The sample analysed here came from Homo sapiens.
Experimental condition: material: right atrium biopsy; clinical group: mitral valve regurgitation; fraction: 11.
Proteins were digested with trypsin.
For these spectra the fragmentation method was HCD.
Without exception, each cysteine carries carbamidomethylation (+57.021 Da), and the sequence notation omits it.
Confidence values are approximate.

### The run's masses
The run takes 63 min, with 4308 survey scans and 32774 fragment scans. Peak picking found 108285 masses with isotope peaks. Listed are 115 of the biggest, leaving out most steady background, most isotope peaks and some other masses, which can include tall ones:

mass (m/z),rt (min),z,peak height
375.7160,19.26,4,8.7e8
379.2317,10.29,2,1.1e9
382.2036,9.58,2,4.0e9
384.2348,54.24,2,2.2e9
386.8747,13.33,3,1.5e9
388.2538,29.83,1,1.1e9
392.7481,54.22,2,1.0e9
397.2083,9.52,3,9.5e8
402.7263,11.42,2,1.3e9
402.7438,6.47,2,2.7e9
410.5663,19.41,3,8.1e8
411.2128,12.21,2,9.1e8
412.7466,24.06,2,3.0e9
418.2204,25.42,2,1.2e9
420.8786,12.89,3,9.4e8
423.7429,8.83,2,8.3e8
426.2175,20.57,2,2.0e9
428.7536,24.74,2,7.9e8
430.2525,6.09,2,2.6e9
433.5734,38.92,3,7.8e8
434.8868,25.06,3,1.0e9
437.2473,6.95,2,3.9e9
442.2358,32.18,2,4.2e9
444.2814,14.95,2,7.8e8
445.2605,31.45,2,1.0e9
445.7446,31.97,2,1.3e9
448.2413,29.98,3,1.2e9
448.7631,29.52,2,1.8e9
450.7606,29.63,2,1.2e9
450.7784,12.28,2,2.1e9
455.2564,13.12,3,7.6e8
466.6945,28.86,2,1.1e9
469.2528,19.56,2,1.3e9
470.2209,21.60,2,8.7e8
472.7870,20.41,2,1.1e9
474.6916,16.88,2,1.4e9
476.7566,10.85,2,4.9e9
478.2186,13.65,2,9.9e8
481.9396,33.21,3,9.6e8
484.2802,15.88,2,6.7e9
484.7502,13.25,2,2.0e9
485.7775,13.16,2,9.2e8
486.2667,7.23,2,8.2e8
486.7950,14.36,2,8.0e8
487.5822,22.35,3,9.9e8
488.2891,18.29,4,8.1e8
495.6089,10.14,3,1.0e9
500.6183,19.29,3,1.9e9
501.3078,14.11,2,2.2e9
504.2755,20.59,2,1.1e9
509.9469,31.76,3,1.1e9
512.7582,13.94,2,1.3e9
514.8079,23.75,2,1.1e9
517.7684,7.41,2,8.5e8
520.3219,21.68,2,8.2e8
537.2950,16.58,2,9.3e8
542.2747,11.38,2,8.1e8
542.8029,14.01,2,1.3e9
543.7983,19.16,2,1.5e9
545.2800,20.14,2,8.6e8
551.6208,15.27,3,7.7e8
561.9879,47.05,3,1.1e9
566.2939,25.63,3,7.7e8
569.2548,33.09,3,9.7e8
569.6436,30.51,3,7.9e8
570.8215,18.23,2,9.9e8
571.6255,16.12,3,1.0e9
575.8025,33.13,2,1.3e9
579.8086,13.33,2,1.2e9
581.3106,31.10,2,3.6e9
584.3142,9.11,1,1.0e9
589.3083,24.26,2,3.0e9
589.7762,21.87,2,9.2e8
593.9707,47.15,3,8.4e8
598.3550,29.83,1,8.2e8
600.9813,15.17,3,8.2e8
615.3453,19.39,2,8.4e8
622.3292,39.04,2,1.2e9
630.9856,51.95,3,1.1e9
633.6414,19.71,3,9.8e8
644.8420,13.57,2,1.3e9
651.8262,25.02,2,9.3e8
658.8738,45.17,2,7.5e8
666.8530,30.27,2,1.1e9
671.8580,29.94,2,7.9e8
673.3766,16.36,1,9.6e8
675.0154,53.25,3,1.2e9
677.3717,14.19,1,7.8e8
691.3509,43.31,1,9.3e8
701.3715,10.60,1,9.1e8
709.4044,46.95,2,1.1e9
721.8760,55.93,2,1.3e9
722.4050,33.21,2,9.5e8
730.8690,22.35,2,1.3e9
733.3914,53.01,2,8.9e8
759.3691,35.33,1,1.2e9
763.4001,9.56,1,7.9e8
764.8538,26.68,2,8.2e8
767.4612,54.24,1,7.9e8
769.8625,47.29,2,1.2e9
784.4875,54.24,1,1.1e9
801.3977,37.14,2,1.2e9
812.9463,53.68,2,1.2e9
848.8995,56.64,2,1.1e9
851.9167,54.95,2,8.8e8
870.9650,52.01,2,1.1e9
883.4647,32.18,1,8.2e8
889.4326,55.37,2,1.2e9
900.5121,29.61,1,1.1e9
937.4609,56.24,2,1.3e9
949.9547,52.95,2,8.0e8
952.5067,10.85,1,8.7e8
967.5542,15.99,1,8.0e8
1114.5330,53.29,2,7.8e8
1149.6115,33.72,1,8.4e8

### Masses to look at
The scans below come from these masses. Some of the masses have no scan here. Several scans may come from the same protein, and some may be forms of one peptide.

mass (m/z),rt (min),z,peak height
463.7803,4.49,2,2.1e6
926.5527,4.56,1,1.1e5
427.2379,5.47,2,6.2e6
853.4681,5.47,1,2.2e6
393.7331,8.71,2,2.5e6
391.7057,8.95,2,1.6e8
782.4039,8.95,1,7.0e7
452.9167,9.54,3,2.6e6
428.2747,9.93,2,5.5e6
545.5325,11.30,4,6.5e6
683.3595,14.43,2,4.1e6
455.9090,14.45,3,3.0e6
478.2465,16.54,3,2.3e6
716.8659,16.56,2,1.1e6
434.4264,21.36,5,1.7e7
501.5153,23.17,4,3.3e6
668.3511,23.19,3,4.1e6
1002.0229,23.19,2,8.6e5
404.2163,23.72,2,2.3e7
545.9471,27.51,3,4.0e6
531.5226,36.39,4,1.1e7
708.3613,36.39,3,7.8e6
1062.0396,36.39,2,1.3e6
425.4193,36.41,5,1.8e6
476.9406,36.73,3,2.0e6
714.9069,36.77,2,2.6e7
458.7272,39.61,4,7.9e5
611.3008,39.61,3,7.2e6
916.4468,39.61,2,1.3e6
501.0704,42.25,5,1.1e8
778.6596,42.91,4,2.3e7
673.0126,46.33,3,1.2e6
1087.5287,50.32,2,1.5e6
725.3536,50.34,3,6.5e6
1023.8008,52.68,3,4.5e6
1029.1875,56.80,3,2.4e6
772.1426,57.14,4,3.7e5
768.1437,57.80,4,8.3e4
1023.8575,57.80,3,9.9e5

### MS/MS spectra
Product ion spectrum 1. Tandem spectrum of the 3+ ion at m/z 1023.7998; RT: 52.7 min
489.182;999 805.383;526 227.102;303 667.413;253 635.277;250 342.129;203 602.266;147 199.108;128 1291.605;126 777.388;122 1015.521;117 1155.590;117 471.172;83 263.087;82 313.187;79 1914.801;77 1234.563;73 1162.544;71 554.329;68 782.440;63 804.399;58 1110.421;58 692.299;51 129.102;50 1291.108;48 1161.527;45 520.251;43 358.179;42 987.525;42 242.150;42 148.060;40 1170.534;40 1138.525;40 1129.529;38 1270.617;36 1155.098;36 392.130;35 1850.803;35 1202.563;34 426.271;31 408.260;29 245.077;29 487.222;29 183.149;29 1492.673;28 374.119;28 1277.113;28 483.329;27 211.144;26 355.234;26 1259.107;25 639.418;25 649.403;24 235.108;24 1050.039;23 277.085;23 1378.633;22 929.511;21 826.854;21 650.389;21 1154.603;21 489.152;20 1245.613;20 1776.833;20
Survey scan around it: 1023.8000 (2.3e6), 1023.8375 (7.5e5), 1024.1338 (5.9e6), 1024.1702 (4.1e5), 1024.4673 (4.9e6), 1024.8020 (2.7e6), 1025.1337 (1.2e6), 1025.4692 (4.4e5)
Ions assigned: 148.060 y1+ +E, 263.087 y2+ +D, 392.130 y3+ +E, 489.182 y4+ +P, 602.266 y5+ +L, 1155.590 y10+, 1270.617 y11+ +D, 520.251 b4+, 635.277 b5+ +N(+0.98), 692.299 b6+ +G, 805.383 b7+ +L, 1015.521 b9+ +PI, 1162.544 b10+ +M(+15.99), 1291.605 b11+ +E, 1378.633 b12+ +S, 1492.673 b13+ +N, 826.854 b14++ +C, 1914.801 b16+ +FD, 1170.534 b20++, 1234.563 b21++ +Q, 1291.108 b22++ +L, 245.077 y2-H2O+, 374.119 y3-H2O+, 471.172 y4-H2O+, 1850.803 b16-CH4SO+, 1161.527 b20-H2O++, 777.388 a7+, 987.525 a9+, 183.149 int(LP-CO), 199.108 int(PE-CO), 211.144 int(LP), 227.102 int(PE), 242.150 int(IQ), 277.085 int(M(+15.99)E), 313.187 int(PSK), 342.129 int(PED), 355.234 int(IQL), 358.179 int(PIM(+15.99)), 426.271 int(PSKI), 483.329 int(KIQL), 487.222 int(PIM(+15.99)E), 554.329 int(PSKIQ), 667.413 int(PSKIQL)
Peptide: YREAN(+0.98)GLPIM(+15.99)ESNCFDPSKIQLPEDE, probability 99%
Source protein: NADH dehydrogenase [ubiquinone] 1 beta subcomplex subunit 11, mitochondrial (NDUFB11, Q9NX14)

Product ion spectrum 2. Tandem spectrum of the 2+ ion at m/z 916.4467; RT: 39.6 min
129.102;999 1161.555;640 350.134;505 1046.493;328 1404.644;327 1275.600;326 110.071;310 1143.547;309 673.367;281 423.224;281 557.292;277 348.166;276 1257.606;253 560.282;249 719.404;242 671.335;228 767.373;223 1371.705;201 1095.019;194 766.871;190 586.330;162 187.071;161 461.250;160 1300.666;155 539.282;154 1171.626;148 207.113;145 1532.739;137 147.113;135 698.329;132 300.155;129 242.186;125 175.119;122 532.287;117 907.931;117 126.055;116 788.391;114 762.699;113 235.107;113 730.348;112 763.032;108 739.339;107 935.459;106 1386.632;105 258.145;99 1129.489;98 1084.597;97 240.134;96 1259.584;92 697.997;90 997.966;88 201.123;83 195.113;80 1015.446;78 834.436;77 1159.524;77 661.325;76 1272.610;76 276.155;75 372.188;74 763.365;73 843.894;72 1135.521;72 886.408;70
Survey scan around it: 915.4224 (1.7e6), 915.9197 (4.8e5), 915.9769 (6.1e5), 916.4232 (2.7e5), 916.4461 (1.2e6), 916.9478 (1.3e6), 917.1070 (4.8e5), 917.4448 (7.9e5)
Ions assigned: 147.113 y1+ +K, 276.155 y2+ +E, 423.224 y3+ +F, 560.282 y4+ +H, 673.367 y5+ +L, 788.391 y6+ +D, 935.459 y7+ +F, 1161.555 y9+ +PE, 1275.600 y10+ +N, 1404.644 y11+ +E, 1532.739 y12+ +K, 766.871 y12++, 187.071 b2+ +DA, 300.155 b3+ +I, 557.292 b5+ +KE, 671.335 b6+ +N, 1159.524 b10+, 1272.610 b11+ +L, 129.102 y1-H2O+, 258.145 y2-H2O+, 1046.493 y8-H2O+, 1143.547 y9-H2O+, 1386.632 y11-H2O+, 539.282 b5-H2O+, 907.931 precursor-NH3++, 242.186 int(IK), 372.188 int(KEN), 739.339 int(PEFDLH), 110.071 H immonium, 767.373 y12++ 13C
Peptide: DAIKENPEFDLHFEK, probability 99%
Source protein: Exocyst complex component 1 (EXOC1, Q9NV70)

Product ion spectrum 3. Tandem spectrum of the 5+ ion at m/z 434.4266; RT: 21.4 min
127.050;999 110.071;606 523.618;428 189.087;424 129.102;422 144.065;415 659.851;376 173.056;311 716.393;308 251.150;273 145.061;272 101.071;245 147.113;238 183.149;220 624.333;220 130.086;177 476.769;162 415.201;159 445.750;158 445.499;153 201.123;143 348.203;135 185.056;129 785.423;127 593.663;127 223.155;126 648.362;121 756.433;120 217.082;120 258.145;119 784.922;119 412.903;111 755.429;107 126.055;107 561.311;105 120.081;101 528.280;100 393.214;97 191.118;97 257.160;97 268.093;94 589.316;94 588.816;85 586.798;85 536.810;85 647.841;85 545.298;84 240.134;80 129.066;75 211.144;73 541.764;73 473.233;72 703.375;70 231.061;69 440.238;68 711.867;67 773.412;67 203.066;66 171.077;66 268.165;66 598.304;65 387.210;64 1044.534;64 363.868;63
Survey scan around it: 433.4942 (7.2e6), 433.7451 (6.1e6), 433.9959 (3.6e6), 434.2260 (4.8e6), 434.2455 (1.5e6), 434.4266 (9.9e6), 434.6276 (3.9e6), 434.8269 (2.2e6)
Ions assigned: no assignments
Peptide: no peptide assigned

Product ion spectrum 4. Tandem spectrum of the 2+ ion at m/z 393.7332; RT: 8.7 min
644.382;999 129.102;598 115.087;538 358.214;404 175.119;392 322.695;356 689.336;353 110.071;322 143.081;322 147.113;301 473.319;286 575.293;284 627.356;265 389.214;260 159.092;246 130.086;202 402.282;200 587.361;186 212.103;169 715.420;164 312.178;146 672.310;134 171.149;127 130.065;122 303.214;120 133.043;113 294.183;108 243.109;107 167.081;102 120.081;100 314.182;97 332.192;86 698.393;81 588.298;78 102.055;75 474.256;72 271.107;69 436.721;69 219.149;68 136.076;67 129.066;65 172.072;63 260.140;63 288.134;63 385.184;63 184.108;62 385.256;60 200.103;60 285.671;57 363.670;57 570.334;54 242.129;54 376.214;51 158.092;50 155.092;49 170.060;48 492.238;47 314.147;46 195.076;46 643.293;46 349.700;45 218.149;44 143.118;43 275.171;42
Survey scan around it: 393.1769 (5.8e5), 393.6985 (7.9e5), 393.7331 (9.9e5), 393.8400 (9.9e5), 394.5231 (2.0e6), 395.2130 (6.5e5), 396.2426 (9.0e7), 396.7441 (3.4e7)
Ions assigned: 175.119 y1+ +R, 303.214 y2+ +K, 402.282 y3+ +V, 473.319 y4+ +A, 587.361 y5+ +N, 294.183 y5++, 644.382 y6+ +G, 322.695 y6++, 715.420 y7+ +A, 358.214 y7++, 143.081 b2+ +AA, 200.103 b3+ +G, 314.147 b4+ +N, 385.184 b5+ +A, 158.092 y1-NH3+, 385.256 y3-NH3+, 570.334 y5-NH3+, 285.671 y5-NH3++, 627.356 y6-NH3+, 314.182 y6-NH3++, 698.393 y7-NH3+, 349.700 y7-NH3++, 115.087 a2+, 129.066 int(AG), 172.072 int(GN), 243.109 int(AGN)
Peptide: AAGNAVKR, probability 99%
Source protein: Talin-1 (TLN1, Q9Y490) (or a close relative)

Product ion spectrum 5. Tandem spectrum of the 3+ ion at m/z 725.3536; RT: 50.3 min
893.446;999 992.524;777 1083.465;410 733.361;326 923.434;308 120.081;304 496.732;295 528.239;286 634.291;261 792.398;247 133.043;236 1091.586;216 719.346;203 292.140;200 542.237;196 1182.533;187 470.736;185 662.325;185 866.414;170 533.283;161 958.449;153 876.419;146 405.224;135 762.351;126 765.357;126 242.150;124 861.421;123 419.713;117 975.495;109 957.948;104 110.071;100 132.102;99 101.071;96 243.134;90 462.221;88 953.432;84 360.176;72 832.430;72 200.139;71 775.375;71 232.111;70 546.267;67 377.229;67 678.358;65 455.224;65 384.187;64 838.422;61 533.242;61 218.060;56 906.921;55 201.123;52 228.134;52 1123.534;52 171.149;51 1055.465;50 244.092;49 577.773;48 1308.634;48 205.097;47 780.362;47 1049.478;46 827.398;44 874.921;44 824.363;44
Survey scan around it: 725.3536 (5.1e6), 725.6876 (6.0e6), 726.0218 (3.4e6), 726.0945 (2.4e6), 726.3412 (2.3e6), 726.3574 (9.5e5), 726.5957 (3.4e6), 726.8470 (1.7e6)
Ions assigned: 132.102 y1+ +L, 678.358 y5+, 792.398 y6+ +N, 893.446 y7+ +T, 1091.586 y9+ +VV, 1308.634 y11+ +GC, 292.140 b3+ +PGH, 405.224 b4+ +L, 533.283 b5+ +Q, 662.325 b6+ +E, 719.346 b7+ +G, 360.176 b7++, 866.414 b8+ +F, 923.434 b9+ +G, 462.221 b9++, 1083.465 b10+ +C, 542.237 b10++, 1182.533 b11+ +V, 957.948 b17++, 242.150 y2-H2O+, 243.134 y2-NH3+, 775.375 y6-NH3+, 876.419 y7-NH3+, 975.495 y8-NH3+, 377.229 a4+, 838.422 a8+, 1055.465 a10+, 201.123 int(VT), 205.097 int(GF), 218.060 int(GC), 244.092 int(DQ), 533.242 int(NRFD), 101.071 Q immonium, 110.071 H immonium, 120.081 F immonium, 133.043 C(cam) immonium, 958.449 b17++ 13C
Peptide: PGHLQEGFGCVVTNRFDQL, probability 99%
Source protein: SERPINE1 mRNA-binding protein 1 (SERBP1, Q8NC51)

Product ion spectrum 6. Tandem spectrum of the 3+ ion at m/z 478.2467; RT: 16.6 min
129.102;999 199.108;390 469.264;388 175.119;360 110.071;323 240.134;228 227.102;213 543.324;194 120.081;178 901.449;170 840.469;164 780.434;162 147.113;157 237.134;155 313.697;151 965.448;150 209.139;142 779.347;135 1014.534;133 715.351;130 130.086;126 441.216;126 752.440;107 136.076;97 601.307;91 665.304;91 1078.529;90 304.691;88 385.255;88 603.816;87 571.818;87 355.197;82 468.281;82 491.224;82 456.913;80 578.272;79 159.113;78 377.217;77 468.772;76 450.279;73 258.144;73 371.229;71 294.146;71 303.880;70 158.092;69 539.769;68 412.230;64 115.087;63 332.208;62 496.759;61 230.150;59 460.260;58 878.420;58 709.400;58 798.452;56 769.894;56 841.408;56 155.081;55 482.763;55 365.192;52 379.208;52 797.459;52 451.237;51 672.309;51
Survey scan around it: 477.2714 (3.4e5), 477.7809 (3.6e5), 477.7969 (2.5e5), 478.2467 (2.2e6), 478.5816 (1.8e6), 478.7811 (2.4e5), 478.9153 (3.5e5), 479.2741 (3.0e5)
Ions assigned: 147.113 y1+ +K, 294.146 y2+ +M(+15.99), 441.216 y3+ +F, 578.272 y4+ +H, 665.304 y5+ +S, 779.347 y6+ +N, 878.420 y7+ +V, 965.448 y8+ +S, 1078.529 y9+ +L, 539.769 y9++, 603.816 y10++ +K, 227.102 b2+ +PE, 355.197 b3+ +K, 468.281 b4+ +L, 496.759 b9++, 129.102 y1-H2O+, 130.086 y1-NH3+, 230.150 y2-CH4SO+, 377.217 y3-CH4SO+, 601.307 y5-CH4SO+, 715.351 y6-CH4SO+, 901.449 y8-CH4SO+, 1014.534 y9-CH4SO+, 571.818 y10-CH4SO++, 199.108 a2+, 456.913 precursor-CH4SO+++, 371.229 int(EKL), 110.071 H immonium, 120.081 F immonium
Peptide: PEKLSVNSHFM(+15.99)K, probability 99%
Source protein: Acyl carrier protein, mitochondrial (NDUFAB1, O14561)

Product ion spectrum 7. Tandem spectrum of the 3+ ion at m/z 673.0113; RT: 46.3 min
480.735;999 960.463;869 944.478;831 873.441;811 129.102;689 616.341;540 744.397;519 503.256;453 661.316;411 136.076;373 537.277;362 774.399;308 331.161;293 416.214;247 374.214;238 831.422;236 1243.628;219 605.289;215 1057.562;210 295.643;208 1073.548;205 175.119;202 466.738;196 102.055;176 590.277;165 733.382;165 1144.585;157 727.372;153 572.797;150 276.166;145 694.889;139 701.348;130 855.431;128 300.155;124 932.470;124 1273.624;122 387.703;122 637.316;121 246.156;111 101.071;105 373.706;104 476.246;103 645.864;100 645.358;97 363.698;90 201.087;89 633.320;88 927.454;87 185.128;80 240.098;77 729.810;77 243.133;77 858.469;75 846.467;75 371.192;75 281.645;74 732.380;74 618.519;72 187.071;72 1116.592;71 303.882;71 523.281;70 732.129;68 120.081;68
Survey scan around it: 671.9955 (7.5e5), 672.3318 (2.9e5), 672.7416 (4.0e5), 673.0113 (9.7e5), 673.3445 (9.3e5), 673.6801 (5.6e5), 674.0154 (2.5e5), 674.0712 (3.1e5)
Ions assigned: 175.119 y1+ +R, 246.156 y2+ +A, 374.214 y3+ +Q, 503.256 y4+ +E, 616.341 y5+ +L, 744.397 y6+ +Q, 873.441 y7+ +E, 944.478 y8+ +A, 1057.562 y9+ +L, 1243.628 y11+ +GE, 590.277 b5+, 295.643 b5++, 661.316 b6+ +A, 331.161 b6++, 774.399 b7+ +L, 387.703 b7++, 831.422 b8+ +G, 416.214 b8++, 960.463 b9+ +E, 480.735 b9++, 1073.548 b10+ +L, 537.277 b10++, 1144.585 b11+ +A, 572.797 b11++, 1273.624 b12+ +E, 637.316 b12++, 701.348 b13++ +Q, 727.372 y6-NH3+, 363.698 y6-H2O++, 855.431 y7-H2O+, 927.454 y8-NH3+, 633.320 a6+, 932.470 a9+, 1116.592 a11+, 185.128 int(AL), 187.071 int(GE), 201.087 int(AE), 243.133 int(EL), 300.155 int(LGE), 371.192 int(EQL), 101.071 Q immonium, 102.055 E immonium
Peptide: (-17.03)-QRHGQALGELAEQLEQAR, probability 99%
Source protein: Myosin-14 (MYH14, Q7Z406)

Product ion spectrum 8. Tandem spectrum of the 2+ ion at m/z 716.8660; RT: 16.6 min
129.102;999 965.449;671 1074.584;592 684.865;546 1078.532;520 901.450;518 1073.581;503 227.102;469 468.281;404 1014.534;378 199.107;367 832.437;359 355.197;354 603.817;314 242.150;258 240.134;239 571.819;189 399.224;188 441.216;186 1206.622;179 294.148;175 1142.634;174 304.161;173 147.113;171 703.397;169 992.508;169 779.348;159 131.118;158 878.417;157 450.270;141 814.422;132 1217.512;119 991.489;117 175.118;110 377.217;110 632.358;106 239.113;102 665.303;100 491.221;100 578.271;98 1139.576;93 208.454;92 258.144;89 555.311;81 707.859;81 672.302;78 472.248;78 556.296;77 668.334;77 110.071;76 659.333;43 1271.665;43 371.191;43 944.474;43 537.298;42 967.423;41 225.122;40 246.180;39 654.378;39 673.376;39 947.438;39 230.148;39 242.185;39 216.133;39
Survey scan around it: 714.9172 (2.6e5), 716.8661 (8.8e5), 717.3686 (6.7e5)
The same neutral mass as scan 6, in a different charge state and at about the same time. The peaks in common include scan 6's y3+, y4+, y5+, y6+, y7+, y8+, y9+ and y10++.
Ions assigned: 147.113 y1+ +K, 294.148 y2+ +M(+15.99), 441.216 y3+ +F, 578.271 y4+ +H, 665.303 y5+ +S, 779.348 y6+ +N, 878.417 y7+ +V, 965.449 y8+ +S, 1078.532 y9+ +L, 1206.622 y10+ +K, 603.817 y10++, 668.334 y11++ +E, 227.102 b2+ +PE, 355.197 b3+ +K, 468.281 b4+ +L, 555.311 b5+ +S, 654.378 b6+ +V, 992.508 b9+ +NSH, 1139.576 b10+ +F, 129.102 y1-H2O+, 230.148 y2-CH4SO+, 377.217 y3-CH4SO+, 814.422 y7-CH4SO+, 901.450 y8-CH4SO+, 947.438 y8-H2O+, 1014.534 y9-CH4SO+, 1142.634 y10-CH4SO+, 571.819 y10-CH4SO++, 1271.665 y11-CH4SO+, 659.333 y11-H2O++, 450.270 b4-H2O+, 537.298 b5-H2O+, 199.107 a2+, 684.865 precursor-CH4SO++, 707.859 precursor-H2O++, 240.134 int(EK-H2O), 242.185 int(KL), 258.144 int(EK), 110.071 H immonium
Peptide: PEKLSVNSHFM(+15.99)K, probability 99%
Source protein: Acyl carrier protein, mitochondrial (NDUFAB1, O14561)

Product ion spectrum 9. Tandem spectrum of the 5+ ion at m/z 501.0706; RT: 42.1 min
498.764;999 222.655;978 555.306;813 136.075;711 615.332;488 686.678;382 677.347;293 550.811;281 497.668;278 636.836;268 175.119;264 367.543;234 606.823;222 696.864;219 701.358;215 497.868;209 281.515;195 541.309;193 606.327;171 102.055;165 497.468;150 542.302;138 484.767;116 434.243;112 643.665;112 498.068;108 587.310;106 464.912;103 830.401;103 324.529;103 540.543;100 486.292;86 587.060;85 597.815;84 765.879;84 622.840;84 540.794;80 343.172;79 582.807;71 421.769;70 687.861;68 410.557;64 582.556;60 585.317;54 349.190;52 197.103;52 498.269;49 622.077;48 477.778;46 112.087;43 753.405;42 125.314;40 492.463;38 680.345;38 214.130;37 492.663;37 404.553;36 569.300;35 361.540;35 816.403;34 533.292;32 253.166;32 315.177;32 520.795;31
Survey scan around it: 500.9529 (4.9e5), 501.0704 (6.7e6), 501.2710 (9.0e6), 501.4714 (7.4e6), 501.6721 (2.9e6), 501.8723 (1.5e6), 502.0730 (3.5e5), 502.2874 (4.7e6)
Ions assigned: no assignments
Peptide: unidentified

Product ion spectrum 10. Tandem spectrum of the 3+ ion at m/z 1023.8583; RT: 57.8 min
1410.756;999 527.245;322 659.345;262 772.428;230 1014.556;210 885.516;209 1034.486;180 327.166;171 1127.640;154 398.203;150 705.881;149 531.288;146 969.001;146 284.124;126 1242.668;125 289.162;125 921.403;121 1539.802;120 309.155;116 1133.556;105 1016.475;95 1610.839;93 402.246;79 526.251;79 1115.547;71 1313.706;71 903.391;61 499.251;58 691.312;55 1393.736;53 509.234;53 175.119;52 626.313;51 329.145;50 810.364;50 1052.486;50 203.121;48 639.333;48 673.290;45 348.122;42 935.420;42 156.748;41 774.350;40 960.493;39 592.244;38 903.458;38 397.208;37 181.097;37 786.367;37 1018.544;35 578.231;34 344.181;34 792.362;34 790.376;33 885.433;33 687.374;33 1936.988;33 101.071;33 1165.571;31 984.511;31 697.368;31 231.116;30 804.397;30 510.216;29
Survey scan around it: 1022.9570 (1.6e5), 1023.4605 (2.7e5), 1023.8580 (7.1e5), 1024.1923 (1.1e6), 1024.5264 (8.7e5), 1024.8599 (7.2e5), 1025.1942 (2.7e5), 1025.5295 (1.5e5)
Ions assigned: 175.119 y1+ +R, 289.162 y2+ +N, 402.246 y3+ +L, 531.288 y4+ +E, 659.345 y5+ +Q, 772.428 y6+ +L, 885.516 y7+ +L, 1014.556 y8+ +E, 1127.640 y9+ +L, 1242.668 y10+ +D, 1313.706 y11+ +A, 1410.756 y12+ +P, 705.881 y12++, 1539.802 y13+ +E, 1610.839 y14+ +A, 1936.988 y17+ +PTQ, 969.001 y17++, 1018.544 y18++ +V, 231.116 b2+ +VM, 578.231 b5+ +SEM, 691.312 b6+ +L, 792.362 b7+ +T, 921.403 b8+ +E, 1034.486 b9+ +L, 1133.556 b10+ +V, 1393.736 y12-NH3+, 697.368 y12-NH3++, 960.493 y17-NH3++, 774.350 b7-H2O+, 903.391 b8-H2O+, 1016.475 b9-H2O+, 1115.547 b10-H2O+, 203.121 a2+, 284.124 int(PAD), 309.155 int(PTQ-H2O), 327.166 int(PTQ), 329.145 int(QAE), 344.181 int(LTE), 348.122 int(MSE), 397.208 int(PADL), 398.203 int(PTQA), 526.251 int(PADLE), 527.245 int(PTQAE), 639.333 int(PADLEL), 101.071 Q immonium
Peptide: VMSEMLTELVPTQAEPADLELLQELNR, probability 99%
Source protein: Target of Myb1 membrane trafficking protein (TOM1, O60784)

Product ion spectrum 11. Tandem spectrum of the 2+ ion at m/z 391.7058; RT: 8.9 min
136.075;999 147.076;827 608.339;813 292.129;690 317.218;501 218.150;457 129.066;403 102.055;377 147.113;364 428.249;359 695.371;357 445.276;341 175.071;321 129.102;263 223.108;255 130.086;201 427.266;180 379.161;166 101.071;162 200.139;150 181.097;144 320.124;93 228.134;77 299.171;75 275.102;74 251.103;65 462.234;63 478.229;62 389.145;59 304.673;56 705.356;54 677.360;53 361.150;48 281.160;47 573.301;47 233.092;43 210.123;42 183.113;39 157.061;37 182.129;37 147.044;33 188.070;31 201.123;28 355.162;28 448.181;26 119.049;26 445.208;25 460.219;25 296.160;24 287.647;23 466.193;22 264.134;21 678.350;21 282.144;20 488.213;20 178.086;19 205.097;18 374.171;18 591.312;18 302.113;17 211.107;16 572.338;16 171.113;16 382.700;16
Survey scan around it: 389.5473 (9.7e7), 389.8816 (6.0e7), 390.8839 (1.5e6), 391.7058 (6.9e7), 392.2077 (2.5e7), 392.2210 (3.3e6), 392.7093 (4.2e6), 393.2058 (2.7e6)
Ions assigned: 147.113 y1+ +K, 218.150 y2+ +A, 317.218 y3+ +V, 445.276 y4+ +Q, 608.339 y5+ +Y, 304.673 y5++, 695.371 y6+ +S, 175.071 b2+ +SS, 466.193 b4+ +YQ, 129.102 y1-H2O+, 130.086 y1-NH3+, 200.139 y2-H2O+, 201.123 y2-NH3+, 427.266 y4-H2O+, 428.249 y4-NH3+, 591.312 y5-NH3+, 296.160 y5-NH3++, 677.360 y6-H2O+, 678.350 y6-NH3+, 157.061 b2-H2O+, 320.124 b3-H2O+, 448.181 b4-H2O+, 147.076 a2+, 382.700 precursor-H2O++, 171.113 int(VA), 223.108 int(SY-CO), 228.134 int(QV), 233.092 int(SY-H2O), 251.103 int(SY), 264.134 int(YQ-CO), 292.129 int(YQ), 299.171 int(QVA), 361.150 int(SYQ-H2O), 379.161 int(SYQ), 462.234 int(YQVA), 478.229 int(SYQV), 101.071 Q immonium, 136.075 Y immonium
Peptide: SSYQVAK, probability 99%
Source protein: Carnitine O-palmitoyltransferase 1, muscle isoform (CPT1B, Q92523)

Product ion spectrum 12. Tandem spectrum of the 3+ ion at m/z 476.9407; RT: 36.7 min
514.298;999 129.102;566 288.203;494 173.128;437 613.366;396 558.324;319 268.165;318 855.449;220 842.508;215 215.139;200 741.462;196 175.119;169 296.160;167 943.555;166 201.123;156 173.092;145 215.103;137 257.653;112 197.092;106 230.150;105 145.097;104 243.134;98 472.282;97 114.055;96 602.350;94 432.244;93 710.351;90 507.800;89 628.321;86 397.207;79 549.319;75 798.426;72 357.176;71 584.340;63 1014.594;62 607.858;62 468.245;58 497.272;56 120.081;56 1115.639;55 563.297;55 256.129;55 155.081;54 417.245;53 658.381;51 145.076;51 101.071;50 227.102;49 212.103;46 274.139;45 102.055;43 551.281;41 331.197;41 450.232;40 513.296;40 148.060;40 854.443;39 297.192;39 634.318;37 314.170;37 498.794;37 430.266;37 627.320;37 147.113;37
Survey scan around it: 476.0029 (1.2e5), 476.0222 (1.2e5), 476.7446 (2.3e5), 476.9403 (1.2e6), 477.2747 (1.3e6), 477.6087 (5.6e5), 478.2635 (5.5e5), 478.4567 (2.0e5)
Ions assigned: 175.119 y1+ +R, 288.203 y2+ +I, 417.245 y3+ +E, 514.298 y4+ +P, 257.653 y4++, 613.366 y5+ +V, 741.462 y6+ +K, 842.508 y7+ +T, 943.555 y8+ +T, 472.282 y8++, 1014.594 y9+ +A, 507.800 y9++, 1115.639 y10+ +T, 558.324 y10++, 607.858 y11++ +V, 658.381 y12++ +T, 114.055 b1+ +(+42.01)-A, 215.103 b2+ +T, 314.170 b3+ +V, 497.272 y4-NH3+, 498.794 y9-H2O++, 549.319 y10-H2O++, 197.092 b2-H2O+, 296.160 b3-H2O+, 397.207 b4-H2O+, 468.245 b5-H2O+, 145.097 int(TA-CO), 155.081 int(TA-H2O), 173.092 int(TA), 173.128 int(TV-CO), 201.123 int(TV), 215.139 int(EI-CO), 227.102 int(PE), 230.150 int(TK), 243.134 int(EI), 256.129 int(TAT-H2O), 274.139 int(TAT), 331.197 int(TTK), 430.266 int(TTKV), 102.055 E immonium
Peptide: (+42.01)-ATVTATTKVPEIR, probability 99%
Source protein: RuvB-like 2 (RUVBL2, Q9Y230)

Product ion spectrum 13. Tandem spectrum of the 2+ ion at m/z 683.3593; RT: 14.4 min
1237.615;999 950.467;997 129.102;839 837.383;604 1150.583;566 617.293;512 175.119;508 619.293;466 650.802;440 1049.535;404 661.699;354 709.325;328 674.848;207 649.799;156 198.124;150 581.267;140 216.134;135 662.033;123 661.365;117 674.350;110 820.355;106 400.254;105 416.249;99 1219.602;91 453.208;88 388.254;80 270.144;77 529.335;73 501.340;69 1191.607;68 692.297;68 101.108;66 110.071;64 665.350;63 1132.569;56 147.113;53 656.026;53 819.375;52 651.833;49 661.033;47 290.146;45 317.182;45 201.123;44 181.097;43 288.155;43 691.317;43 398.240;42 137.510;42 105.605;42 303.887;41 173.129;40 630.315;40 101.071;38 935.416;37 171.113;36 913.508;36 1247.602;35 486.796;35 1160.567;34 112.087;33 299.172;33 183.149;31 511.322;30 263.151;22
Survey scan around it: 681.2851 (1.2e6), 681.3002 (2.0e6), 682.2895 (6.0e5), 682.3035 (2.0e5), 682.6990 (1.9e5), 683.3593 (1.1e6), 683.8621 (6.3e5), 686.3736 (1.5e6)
Ions assigned: 175.119 y1+ +R, 290.146 y2+ +N(+0.98), 453.208 y3+ +Y, 581.267 y4+ +Q, 709.325 y5+ +Q, 837.383 y6+ +Q, 950.467 y7+ +L, 1049.535 y8+ +V, 1150.583 y9+ +T, 1237.615 y10+ +S, 216.134 b2+ +KS, 317.182 b3+ +T, 416.249 b4+ +V, 529.335 b5+ +L, 913.508 b8+ +QQQ, 1191.607 b10+ +YN(+0.98), 692.297 y5-NH3+, 820.355 y6-NH3+, 1132.569 y9-H2O+, 1219.602 y10-H2O+, 198.124 b2-H2O+, 299.172 b3-H2O+, 398.240 b4-H2O+, 511.322 b5-H2O+, 101.108 a1+, 388.254 a4+, 501.340 a5+, 674.350 precursor-H2O++, 674.848 precursor-NH3++, 173.129 int(TV-CO), 201.123 int(TV), 270.144 int(STV-H2O), 288.155 int(STV), 101.071 Q immonium, 112.087 R-NH3 immonium
Peptide: KSTVLQQQYN(+0.98)R, probability 99%
Source protein: Talin-1 (TLN1, Q9Y490)

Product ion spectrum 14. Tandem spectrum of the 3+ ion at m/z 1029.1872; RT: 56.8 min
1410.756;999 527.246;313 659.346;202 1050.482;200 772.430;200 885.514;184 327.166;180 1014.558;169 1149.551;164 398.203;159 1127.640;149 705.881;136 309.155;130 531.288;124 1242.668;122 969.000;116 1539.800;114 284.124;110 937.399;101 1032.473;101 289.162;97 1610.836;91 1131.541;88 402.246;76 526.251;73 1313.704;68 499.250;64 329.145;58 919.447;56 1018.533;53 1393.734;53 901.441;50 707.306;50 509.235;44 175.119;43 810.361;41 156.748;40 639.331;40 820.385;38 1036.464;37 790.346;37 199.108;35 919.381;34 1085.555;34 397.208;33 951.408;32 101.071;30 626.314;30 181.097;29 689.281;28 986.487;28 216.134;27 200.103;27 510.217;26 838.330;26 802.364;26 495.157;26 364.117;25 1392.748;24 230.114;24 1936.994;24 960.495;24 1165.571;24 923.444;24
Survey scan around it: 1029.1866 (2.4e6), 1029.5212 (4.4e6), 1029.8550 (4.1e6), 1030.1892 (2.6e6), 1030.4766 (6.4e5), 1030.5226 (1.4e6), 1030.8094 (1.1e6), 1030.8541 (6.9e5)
Against scan 10, the neutral mass is about 15.99 Da heavier. The peaks in common include that scan's y11+, y12+, y12++, y13+, y14+, y17+, y17++ and y18++. Moved by the same mass: that scan's b6+ to 707.306, b8+ to 937.399, b9+ to 1050.482, b10+ to 1149.551.
Ions assigned: 175.119 y1+ +R, 289.162 y2+ +N, 402.246 y3+ +L, 531.288 y4+ +E, 659.346 y5+ +Q, 772.430 y6+ +L, 885.514 y7+ +L, 1014.558 y8+ +E, 1127.640 y9+ +L, 1242.668 y10+ +D, 1313.704 y11+ +A, 1410.756 y12+ +P, 705.881 y12++, 1539.800 y13+ +E, 1610.836 y14+ +A, 1936.994 y17+ +PTQ, 969.000 y17++, 1018.533 y18++ +V, 707.306 b6+, 937.399 b8+ +TE, 1050.482 b9+ +L, 1149.551 b10+ +V, 1392.748 y12-H2O+, 1393.734 y12-NH3+, 960.495 y17-NH3++, 790.346 b7-H2O+, 919.381 b8-H2O+, 986.487 b9-CH4SO+, 1032.473 b9-H2O+, 1085.555 b10-CH4SO+, 1131.541 b10-H2O+, 181.097 int(PT-H2O), 199.108 int(PT), 200.103 int(QA), 230.114 int(TQ), 284.124 int(PAD), 309.155 int(PTQ-H2O), 327.166 int(PTQ), 329.145 int(QAE), 364.117 int(SEM(+15.99)), 397.208 int(PADL), 398.203 int(PTQA), 495.157 int(MSEM(+15.99)), 526.251 int(PADLE), 527.246 int(PTQAE), 639.331 int(PADLEL), 101.071 Q immonium
Peptide: VMSEM(+15.99)LTELVPTQAEPADLELLQELNR, probability 55% / VM(+15.99)SEMLTELVPTQAEPADLELLQELNR, probability 45%
Localization is not certain.
Source protein: Target of Myb1 membrane trafficking protein (TOM1, O60784)

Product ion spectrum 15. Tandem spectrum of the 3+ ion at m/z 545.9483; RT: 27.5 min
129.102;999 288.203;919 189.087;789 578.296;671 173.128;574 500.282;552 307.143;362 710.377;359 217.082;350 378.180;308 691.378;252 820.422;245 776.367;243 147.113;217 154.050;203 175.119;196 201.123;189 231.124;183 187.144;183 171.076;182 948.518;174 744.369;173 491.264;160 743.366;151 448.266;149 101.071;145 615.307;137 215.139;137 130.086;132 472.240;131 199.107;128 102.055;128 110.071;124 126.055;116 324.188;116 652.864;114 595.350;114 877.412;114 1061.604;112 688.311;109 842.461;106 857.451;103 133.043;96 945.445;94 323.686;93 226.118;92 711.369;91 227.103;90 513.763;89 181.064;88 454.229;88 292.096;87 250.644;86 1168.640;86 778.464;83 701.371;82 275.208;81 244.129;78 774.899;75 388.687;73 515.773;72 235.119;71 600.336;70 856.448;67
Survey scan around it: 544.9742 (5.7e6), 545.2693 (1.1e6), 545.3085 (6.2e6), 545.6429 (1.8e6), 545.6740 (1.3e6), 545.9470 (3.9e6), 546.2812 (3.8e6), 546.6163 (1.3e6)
Ions assigned: no assignments
Peptide: unidentified

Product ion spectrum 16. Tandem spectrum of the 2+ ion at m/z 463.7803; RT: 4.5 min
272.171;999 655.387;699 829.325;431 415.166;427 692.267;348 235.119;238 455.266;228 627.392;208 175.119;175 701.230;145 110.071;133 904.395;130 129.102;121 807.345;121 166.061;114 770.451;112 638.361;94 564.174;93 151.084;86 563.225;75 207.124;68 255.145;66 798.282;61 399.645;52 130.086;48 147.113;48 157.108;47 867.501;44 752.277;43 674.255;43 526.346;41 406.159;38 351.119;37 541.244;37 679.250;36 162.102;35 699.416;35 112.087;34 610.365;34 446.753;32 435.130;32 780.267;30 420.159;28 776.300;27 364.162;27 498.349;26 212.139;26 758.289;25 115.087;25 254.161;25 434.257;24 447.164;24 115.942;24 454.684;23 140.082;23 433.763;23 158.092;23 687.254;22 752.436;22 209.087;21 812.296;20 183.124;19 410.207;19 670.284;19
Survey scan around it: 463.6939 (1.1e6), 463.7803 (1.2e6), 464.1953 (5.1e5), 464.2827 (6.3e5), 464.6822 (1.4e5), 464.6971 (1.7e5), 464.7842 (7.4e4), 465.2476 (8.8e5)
Ions assigned: 175.119 y1+ +R, 272.171 y2+ +P, 699.416 y6+, 770.451 y7+ +A, 526.346 b5+, 655.387 b6+ +E, 752.436 b7+ +P, 157.108 y1-H2O+, 158.092 y1-NH3+, 254.161 y2-H2O+, 255.145 y2-NH3+, 638.361 b6-NH3+, 498.349 a5+, 627.392 a6+, 455.266 precursor-NH3++, 112.087 R-NH3 immonium
Peptide: RAGKLEPR, probability 99%
Source protein: Myosin-14 (MYH14, Q7Z406)

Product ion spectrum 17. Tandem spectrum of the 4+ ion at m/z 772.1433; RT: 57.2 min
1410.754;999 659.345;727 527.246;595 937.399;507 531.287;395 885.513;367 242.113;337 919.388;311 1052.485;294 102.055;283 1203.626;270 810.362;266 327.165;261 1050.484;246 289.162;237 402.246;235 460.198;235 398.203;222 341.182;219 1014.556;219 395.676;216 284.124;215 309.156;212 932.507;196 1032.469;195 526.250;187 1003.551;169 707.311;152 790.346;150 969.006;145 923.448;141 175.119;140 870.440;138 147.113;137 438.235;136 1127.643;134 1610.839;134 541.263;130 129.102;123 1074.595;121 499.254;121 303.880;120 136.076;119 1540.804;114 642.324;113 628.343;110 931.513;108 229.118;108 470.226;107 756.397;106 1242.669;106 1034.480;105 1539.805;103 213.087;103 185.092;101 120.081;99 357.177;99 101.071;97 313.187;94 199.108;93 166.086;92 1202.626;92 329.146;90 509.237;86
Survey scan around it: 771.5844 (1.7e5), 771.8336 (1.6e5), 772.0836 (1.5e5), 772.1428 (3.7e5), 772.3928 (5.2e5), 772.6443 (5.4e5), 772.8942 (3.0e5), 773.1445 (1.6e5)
Ions assigned: 175.119 y1+ +R, 289.162 y2+ +N, 402.246 y3+ +L, 531.287 y4+ +E, 659.345 y5+ +Q, 885.513 y7+ +LL, 1014.556 y8+ +E, 1127.643 y9+ +L, 1242.669 y10+ +D, 1410.754 y12+ +PA, 1539.805 y13+ +E, 1610.839 y14+ +A, 969.006 y17++ +PTQ, 707.311 b6+, 937.399 b8+ +TE, 1050.484 b9+ +L, 642.324 y5-NH3+, 790.346 b7-H2O+, 919.388 b8-H2O+, 1032.469 b9-H2O+, 199.108 int(PT), 229.118 int(DL), 284.124 int(PAD), 309.156 int(PTQ-H2O), 327.165 int(PTQ), 329.146 int(QAE), 357.177 int(ELN), 398.203 int(PTQA), 526.250 int(PADLE), 527.246 int(PTQAE), 101.071 Q immonium, 102.055 E immonium, 1540.804 y13+ 13C
Peptide: VMSEM(+15.99)LTELVPTQAEPADLELLQELNR, probability 50% / VM(+15.99)SEMLTELVPTQAEPADLELLQELNR, probability 50%
Localization is not certain.
Source protein: Target of Myb1 membrane trafficking protein (TOM1, O60784)

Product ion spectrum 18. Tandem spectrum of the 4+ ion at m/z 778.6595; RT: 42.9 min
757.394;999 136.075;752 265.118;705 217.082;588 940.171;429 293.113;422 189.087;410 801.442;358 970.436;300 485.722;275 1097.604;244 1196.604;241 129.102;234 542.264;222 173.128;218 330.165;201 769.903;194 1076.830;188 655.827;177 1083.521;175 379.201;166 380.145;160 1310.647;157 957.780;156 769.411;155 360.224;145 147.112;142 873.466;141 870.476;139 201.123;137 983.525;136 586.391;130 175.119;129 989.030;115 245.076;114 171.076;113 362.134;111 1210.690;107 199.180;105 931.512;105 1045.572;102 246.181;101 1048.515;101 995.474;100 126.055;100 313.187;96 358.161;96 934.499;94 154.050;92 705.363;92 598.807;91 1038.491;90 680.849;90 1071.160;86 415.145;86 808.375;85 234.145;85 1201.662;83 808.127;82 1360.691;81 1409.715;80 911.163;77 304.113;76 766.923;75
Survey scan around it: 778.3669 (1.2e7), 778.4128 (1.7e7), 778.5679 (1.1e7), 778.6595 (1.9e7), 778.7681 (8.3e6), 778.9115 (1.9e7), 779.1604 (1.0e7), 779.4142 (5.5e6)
Ions assigned: 147.112 y1+ +K, 246.181 y2+ +V, 970.436 b8+, 1083.521 b9+ +L, 1196.604 b10+ +I, 1310.647 b23++, 129.102 y1-H2O+, 1409.715 y25-H2O++, 136.075 Y immonium
Peptide: CIEPELNNLIALGDKIDSFNSLYMLVK selected as M+2, probability 60%
Source protein: Exocyst complex component 1 (EXOC1, Q9NV70), if the peptide is right

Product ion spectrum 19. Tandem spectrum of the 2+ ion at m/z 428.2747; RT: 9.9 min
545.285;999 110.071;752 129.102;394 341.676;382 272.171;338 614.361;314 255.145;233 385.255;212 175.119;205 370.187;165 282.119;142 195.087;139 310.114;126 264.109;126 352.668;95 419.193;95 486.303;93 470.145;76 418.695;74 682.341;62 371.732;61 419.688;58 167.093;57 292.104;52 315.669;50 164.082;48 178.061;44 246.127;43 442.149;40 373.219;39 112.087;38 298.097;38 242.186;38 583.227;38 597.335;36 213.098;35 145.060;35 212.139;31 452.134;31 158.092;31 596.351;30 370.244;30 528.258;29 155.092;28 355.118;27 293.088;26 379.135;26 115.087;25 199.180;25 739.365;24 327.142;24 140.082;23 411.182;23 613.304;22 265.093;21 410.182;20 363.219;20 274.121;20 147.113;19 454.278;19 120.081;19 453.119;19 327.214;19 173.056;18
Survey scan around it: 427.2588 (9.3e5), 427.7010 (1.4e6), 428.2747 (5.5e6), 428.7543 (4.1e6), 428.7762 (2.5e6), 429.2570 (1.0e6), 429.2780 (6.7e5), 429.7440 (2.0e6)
Ions assigned: 175.119 y1+ +R, 272.171 y2+ +P, 373.219 y3+ +T, 486.303 y4+ +I, 614.361 y5+ +Q, 371.732 y6++ +K, 242.186 b2+ +LK, 370.244 b3+ +Q, 158.092 y1-NH3+, 255.145 y2-NH3+, 596.351 y5-H2O+, 597.335 y5-NH3+, 363.219 y6-NH3++, 112.087 R-NH3 immonium
Peptide: LKQITPR, probability 99%
Source protein: Acyl-coenzyme A thioesterase 11 (ACOT11, Q8WXI4)

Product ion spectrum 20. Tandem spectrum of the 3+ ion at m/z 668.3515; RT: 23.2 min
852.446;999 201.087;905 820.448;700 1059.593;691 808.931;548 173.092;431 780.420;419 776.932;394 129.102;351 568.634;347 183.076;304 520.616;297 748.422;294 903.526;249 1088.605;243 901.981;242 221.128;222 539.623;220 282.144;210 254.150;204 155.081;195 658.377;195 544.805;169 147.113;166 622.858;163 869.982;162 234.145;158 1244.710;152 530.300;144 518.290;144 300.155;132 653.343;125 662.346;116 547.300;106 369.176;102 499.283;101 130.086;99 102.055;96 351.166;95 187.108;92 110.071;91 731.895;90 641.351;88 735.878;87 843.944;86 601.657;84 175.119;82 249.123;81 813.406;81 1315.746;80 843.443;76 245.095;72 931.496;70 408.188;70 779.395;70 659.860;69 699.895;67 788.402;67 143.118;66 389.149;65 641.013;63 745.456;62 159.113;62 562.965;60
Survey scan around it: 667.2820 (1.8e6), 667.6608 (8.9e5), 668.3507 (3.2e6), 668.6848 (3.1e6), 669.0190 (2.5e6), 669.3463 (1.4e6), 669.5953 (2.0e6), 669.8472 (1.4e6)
Ions assigned: 147.113 y1+ +K, 234.145 y2+ +S, 1059.593 y9+, 530.300 y9++, 1244.710 y11+ +GK, 622.858 y11++, 1315.746 y12+ +A, 658.377 y12++, 731.895 y13++ +M(+15.99), 780.420 y14++ +P, 808.931 y15++ +G, 852.446 y16++ +S, 568.634 y16+++, 901.981 y17++ +V, 601.657 y17+++, 201.087 b2+ +EA, 300.155 b3+ +V, 129.102 y1-H2O+, 130.086 y1-NH3+, 699.895 y13-CH4SO++, 748.422 y14-CH4SO++, 776.932 y15-CH4SO++, 820.448 y16-CH4SO++, 843.443 y16-H2O++, 869.982 y17-CH4SO++, 183.076 b2-H2O+, 282.144 b3-H2O+, 369.176 b4-H2O+, 102.055 a1+, 173.092 a2+, 662.346 precursor-H2O+++, 155.081 int(GP), 159.113 int(VS-CO), 187.108 int(VS), 245.095 int(PM(+15.99)), 389.149 int(SGPM(+15.99)), 843.944 y16-H2O++ 13C
Peptide: EAVSGPM(+15.99)AGKPFRPQSLSK, probability 99%
Source protein: Uncharacterized protein FLJ45252 (Q6ZSR9)

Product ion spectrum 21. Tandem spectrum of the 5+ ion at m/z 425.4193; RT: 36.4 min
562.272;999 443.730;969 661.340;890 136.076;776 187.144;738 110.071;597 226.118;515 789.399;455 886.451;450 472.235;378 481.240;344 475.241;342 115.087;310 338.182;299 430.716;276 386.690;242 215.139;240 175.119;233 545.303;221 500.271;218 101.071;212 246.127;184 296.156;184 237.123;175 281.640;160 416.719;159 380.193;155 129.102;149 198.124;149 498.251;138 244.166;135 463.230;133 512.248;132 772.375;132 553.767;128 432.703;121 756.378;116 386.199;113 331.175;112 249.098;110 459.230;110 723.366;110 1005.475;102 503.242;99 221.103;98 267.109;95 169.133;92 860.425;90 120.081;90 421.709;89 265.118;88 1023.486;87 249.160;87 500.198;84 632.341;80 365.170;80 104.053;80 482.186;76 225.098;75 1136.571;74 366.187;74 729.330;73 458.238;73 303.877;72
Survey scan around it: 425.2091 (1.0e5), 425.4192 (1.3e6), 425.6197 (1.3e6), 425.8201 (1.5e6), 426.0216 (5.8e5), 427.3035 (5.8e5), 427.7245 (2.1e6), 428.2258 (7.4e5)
Ions assigned: 175.119 y1+ +R, 338.182 y2+ +Y, 475.241 y3+ +H, 562.272 y4+ +S, 281.640 y4++, 661.340 y5+ +V, 331.175 y5++, 789.399 y6+ +Q, 886.451 y7+ +P, 443.730 y7++, 296.156 y7+++, 500.271 y8++ +L, 215.139 b2+ +TL, 481.240 b4+ +EH, 723.366 b6+ +LE, 860.425 b7+ +H, 430.716 b7++, 772.375 y6-NH3+, 386.199 y6-H2O++, 386.690 y6-NH3++, 756.378 y12-H2O++, 463.230 b4-H2O+, 421.709 b7-H2O++, 472.235 b8-H2O++, 553.767 b9-H2O++, 187.144 a2+, 198.124 int(PQ-CO), 225.098 int(SH), 226.118 int(PQ), 237.123 int(TY-CO), 249.098 int(EH-H2O), 265.118 int(TY), 267.109 int(EH), 380.193 int(LEH), 101.071 Q immonium, 110.071 H immonium, 136.076 Y immonium
Peptide: TLEHLEHTYLPQVSHYR, probability 98%
Source protein: Exocyst complex component 6B (EXOC6B, Q9Y2D4)

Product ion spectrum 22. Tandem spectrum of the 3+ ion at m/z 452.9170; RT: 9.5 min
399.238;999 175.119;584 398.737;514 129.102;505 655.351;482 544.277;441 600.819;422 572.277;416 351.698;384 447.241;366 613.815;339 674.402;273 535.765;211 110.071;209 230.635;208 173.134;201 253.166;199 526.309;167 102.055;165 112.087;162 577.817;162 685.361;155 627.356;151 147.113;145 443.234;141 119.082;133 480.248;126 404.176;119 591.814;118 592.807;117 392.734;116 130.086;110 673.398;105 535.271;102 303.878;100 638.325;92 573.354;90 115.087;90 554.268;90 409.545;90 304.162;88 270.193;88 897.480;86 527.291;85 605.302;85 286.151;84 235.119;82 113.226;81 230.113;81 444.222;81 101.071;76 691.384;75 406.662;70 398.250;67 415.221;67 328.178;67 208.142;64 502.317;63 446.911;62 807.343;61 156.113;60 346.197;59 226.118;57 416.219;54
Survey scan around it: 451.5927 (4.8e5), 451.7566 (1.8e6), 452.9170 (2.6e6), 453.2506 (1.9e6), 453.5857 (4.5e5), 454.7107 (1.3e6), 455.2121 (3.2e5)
Ions assigned: 175.119 y1+ +R, 304.162 y2+ +E, 230.635 y3++ +R, 351.698 y5++ +IE, 416.219 y6++ +E, 480.248 y7++ +Q, 544.277 y8++ +Q, 415.221 y9+++ +R, 270.193 b2+ +LR, 398.250 b3+ +Q, 526.309 b4+ +Q, 655.351 b5+ +E, 328.178 b5++, 897.480 b7+ +IE, 527.291 b8++ +R, 591.814 b9++ +E, 286.151 y2-H2O+, 443.234 y3-NH3+, 572.277 y4-NH3+, 685.361 y5-NH3+, 535.271 y8-H2O++, 535.765 y8-NH3++, 613.815 y9-NH3++, 253.166 b2-NH3+, 638.325 b5-NH3+, 627.356 a5+, 446.911 precursor-H2O+++, 447.241 precursor-NH3+++, 101.071 Q immonium, 102.055 E immonium, 112.087 R-NH3 immonium
Peptide: LRQQEIERER, probability 99%
Source protein: Protein Red (IK, Q13123)

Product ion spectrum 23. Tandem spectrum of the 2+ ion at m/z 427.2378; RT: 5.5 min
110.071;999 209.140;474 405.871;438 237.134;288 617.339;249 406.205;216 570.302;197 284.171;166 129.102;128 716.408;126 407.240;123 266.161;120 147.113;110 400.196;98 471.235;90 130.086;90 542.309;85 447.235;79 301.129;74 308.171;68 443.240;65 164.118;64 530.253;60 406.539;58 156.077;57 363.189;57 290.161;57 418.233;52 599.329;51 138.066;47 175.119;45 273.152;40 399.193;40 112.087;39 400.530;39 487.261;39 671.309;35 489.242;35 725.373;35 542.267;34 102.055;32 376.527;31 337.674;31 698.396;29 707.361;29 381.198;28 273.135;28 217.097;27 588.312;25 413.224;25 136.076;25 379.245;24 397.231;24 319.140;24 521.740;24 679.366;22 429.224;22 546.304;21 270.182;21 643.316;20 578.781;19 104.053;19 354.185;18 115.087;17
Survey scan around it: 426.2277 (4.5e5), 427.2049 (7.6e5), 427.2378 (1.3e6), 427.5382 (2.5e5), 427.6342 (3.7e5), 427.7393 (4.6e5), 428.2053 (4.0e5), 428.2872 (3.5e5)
Ions assigned: 147.113 y1+ +K, 284.171 y2+ +H, 447.235 y3+ +Y, 546.304 y4+ +V, 617.339 y5+ +A, 716.408 y6+ +V, 237.134 b2+ +HV, 308.171 b3+ +A, 407.240 b4+ +V, 570.302 b5+ +Y, 707.361 b6+ +H, 354.185 b6++, 129.102 y1-H2O+, 130.086 y1-NH3+, 266.161 y2-H2O+, 429.224 y3-H2O+, 290.161 b3-H2O+, 209.140 a2+, 379.245 a4+, 542.309 a5+, 679.366 a6+, 418.233 precursor-H2O++, 270.182 int(VAV), 273.135 int(YH-CO), 301.129 int(YH), 400.196 int(VYH), 471.235 int(AVYH), 110.071 H immonium, 136.076 Y immonium
Peptide: HVAVYHK, probability 99%
Source protein: Carnitine O-palmitoyltransferase 1, muscle isoform (CPT1B, Q92523)

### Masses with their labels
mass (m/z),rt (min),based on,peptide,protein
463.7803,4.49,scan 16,RAGKLEPR,MYH14
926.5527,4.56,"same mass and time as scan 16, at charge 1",RAGKLEPR,MYH14
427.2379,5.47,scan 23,HVAVYHK,CPT1B
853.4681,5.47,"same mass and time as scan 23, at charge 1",HVAVYHK,CPT1B
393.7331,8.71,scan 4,AAGNAVKR,TLN1 (or a close relative)
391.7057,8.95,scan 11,SSYQVAK,CPT1B
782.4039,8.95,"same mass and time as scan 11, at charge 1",SSYQVAK,CPT1B
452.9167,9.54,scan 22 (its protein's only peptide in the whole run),LRQQEIERER,IK (rests on one peptide)
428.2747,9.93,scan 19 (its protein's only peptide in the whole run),LKQITPR,ACOT11 (rests on one peptide)
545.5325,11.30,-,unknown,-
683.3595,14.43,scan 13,KSTVLQQQYN(+0.98)R,TLN1
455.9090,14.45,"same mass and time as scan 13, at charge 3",KSTVLQQQYN(+0.98)R,TLN1
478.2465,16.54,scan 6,PEKLSVNSHFM(+15.99)K,NDUFAB1
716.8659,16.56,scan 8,PEKLSVNSHFM(+15.99)K,NDUFAB1
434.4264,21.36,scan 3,unknown,-
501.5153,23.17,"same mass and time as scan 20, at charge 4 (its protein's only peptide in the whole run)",EAVSGPM(+15.99)AGKPFRPQSLSK,Uncharacterized protein FLJ45252 (Q6ZSR9) (rests on one peptide)
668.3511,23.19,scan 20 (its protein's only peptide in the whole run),EAVSGPM(+15.99)AGKPFRPQSLSK,Uncharacterized protein FLJ45252 (Q6ZSR9) (rests on one peptide)
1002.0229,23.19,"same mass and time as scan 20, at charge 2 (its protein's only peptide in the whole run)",EAVSGPM(+15.99)AGKPFRPQSLSK,Uncharacterized protein FLJ45252 (Q6ZSR9) (rests on one peptide)
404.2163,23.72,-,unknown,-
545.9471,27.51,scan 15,unknown,-
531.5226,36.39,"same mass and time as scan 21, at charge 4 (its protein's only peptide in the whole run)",TLEHLEHTYLPQVSHYR,EXOC6B (rests on one peptide)
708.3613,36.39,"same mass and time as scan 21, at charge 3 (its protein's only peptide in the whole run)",TLEHLEHTYLPQVSHYR,EXOC6B (rests on one peptide)
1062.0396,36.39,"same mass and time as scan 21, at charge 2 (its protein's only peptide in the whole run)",TLEHLEHTYLPQVSHYR,EXOC6B (rests on one peptide)
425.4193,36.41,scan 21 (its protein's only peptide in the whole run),TLEHLEHTYLPQVSHYR,EXOC6B (rests on one peptide)
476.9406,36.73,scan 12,(+42.01)-ATVTATTKVPEIR,RUVBL2
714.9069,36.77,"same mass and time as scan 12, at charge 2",(+42.01)-ATVTATTKVPEIR,RUVBL2
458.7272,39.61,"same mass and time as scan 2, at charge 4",DAIKENPEFDLHFEK,EXOC1
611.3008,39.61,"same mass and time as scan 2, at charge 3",DAIKENPEFDLHFEK,EXOC1
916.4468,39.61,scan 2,DAIKENPEFDLHFEK,EXOC1
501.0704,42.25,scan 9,unknown,-
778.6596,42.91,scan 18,CIEPELNNLIALGDKIDSFNSLYMLVK selected as M+2 (uncertain),"EXOC1, if the peptide is right"
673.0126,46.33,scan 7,(-17.03)-QRHGQALGELAEQLEQAR,MYH14
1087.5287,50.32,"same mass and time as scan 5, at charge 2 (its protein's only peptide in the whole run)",PGHLQEGFGCVVTNRFDQL,SERBP1 (rests on one peptide)
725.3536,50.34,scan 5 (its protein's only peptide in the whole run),PGHLQEGFGCVVTNRFDQL,SERBP1 (rests on one peptide)
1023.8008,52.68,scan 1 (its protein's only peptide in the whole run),YREAN(+0.98)GLPIM(+15.99)ESNCFDPSKIQLPEDE,NDUFB11 (rests on one peptide)
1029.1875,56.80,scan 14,VMSEM(+15.99)LTELVPTQAEPADLELLQELNR (site uncertain),TOM1
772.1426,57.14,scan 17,VMSEM(+15.99)LTELVPTQAEPADLELLQELNR (site uncertain),TOM1
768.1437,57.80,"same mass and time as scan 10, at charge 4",VMSEMLTELVPTQAEPADLELLQELNR,TOM1
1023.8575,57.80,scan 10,VMSEMLTELVPTQAEPADLELLQELNR,TOM1

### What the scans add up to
- Scans 4 and 13: 2 peptides of Talin-1 (TLN1, Q9Y490). These scans cover residues 428-438 and 2458-2465 of its 2541 residues. 1 of the peptides could also come from a close relative.
- Scans 7 and 16: 2 peptides of Myosin-14 (MYH14, Q7Z406). These scans cover residues 703-710 and 1216-1233 of its 1995 residues.
- Scans 11 and 23: 2 peptides of Carnitine O-palmitoyltransferase 1, muscle isoform (CPT1B, Q92523). These scans cover residues 334-340 and 532-538 of its 772 residues.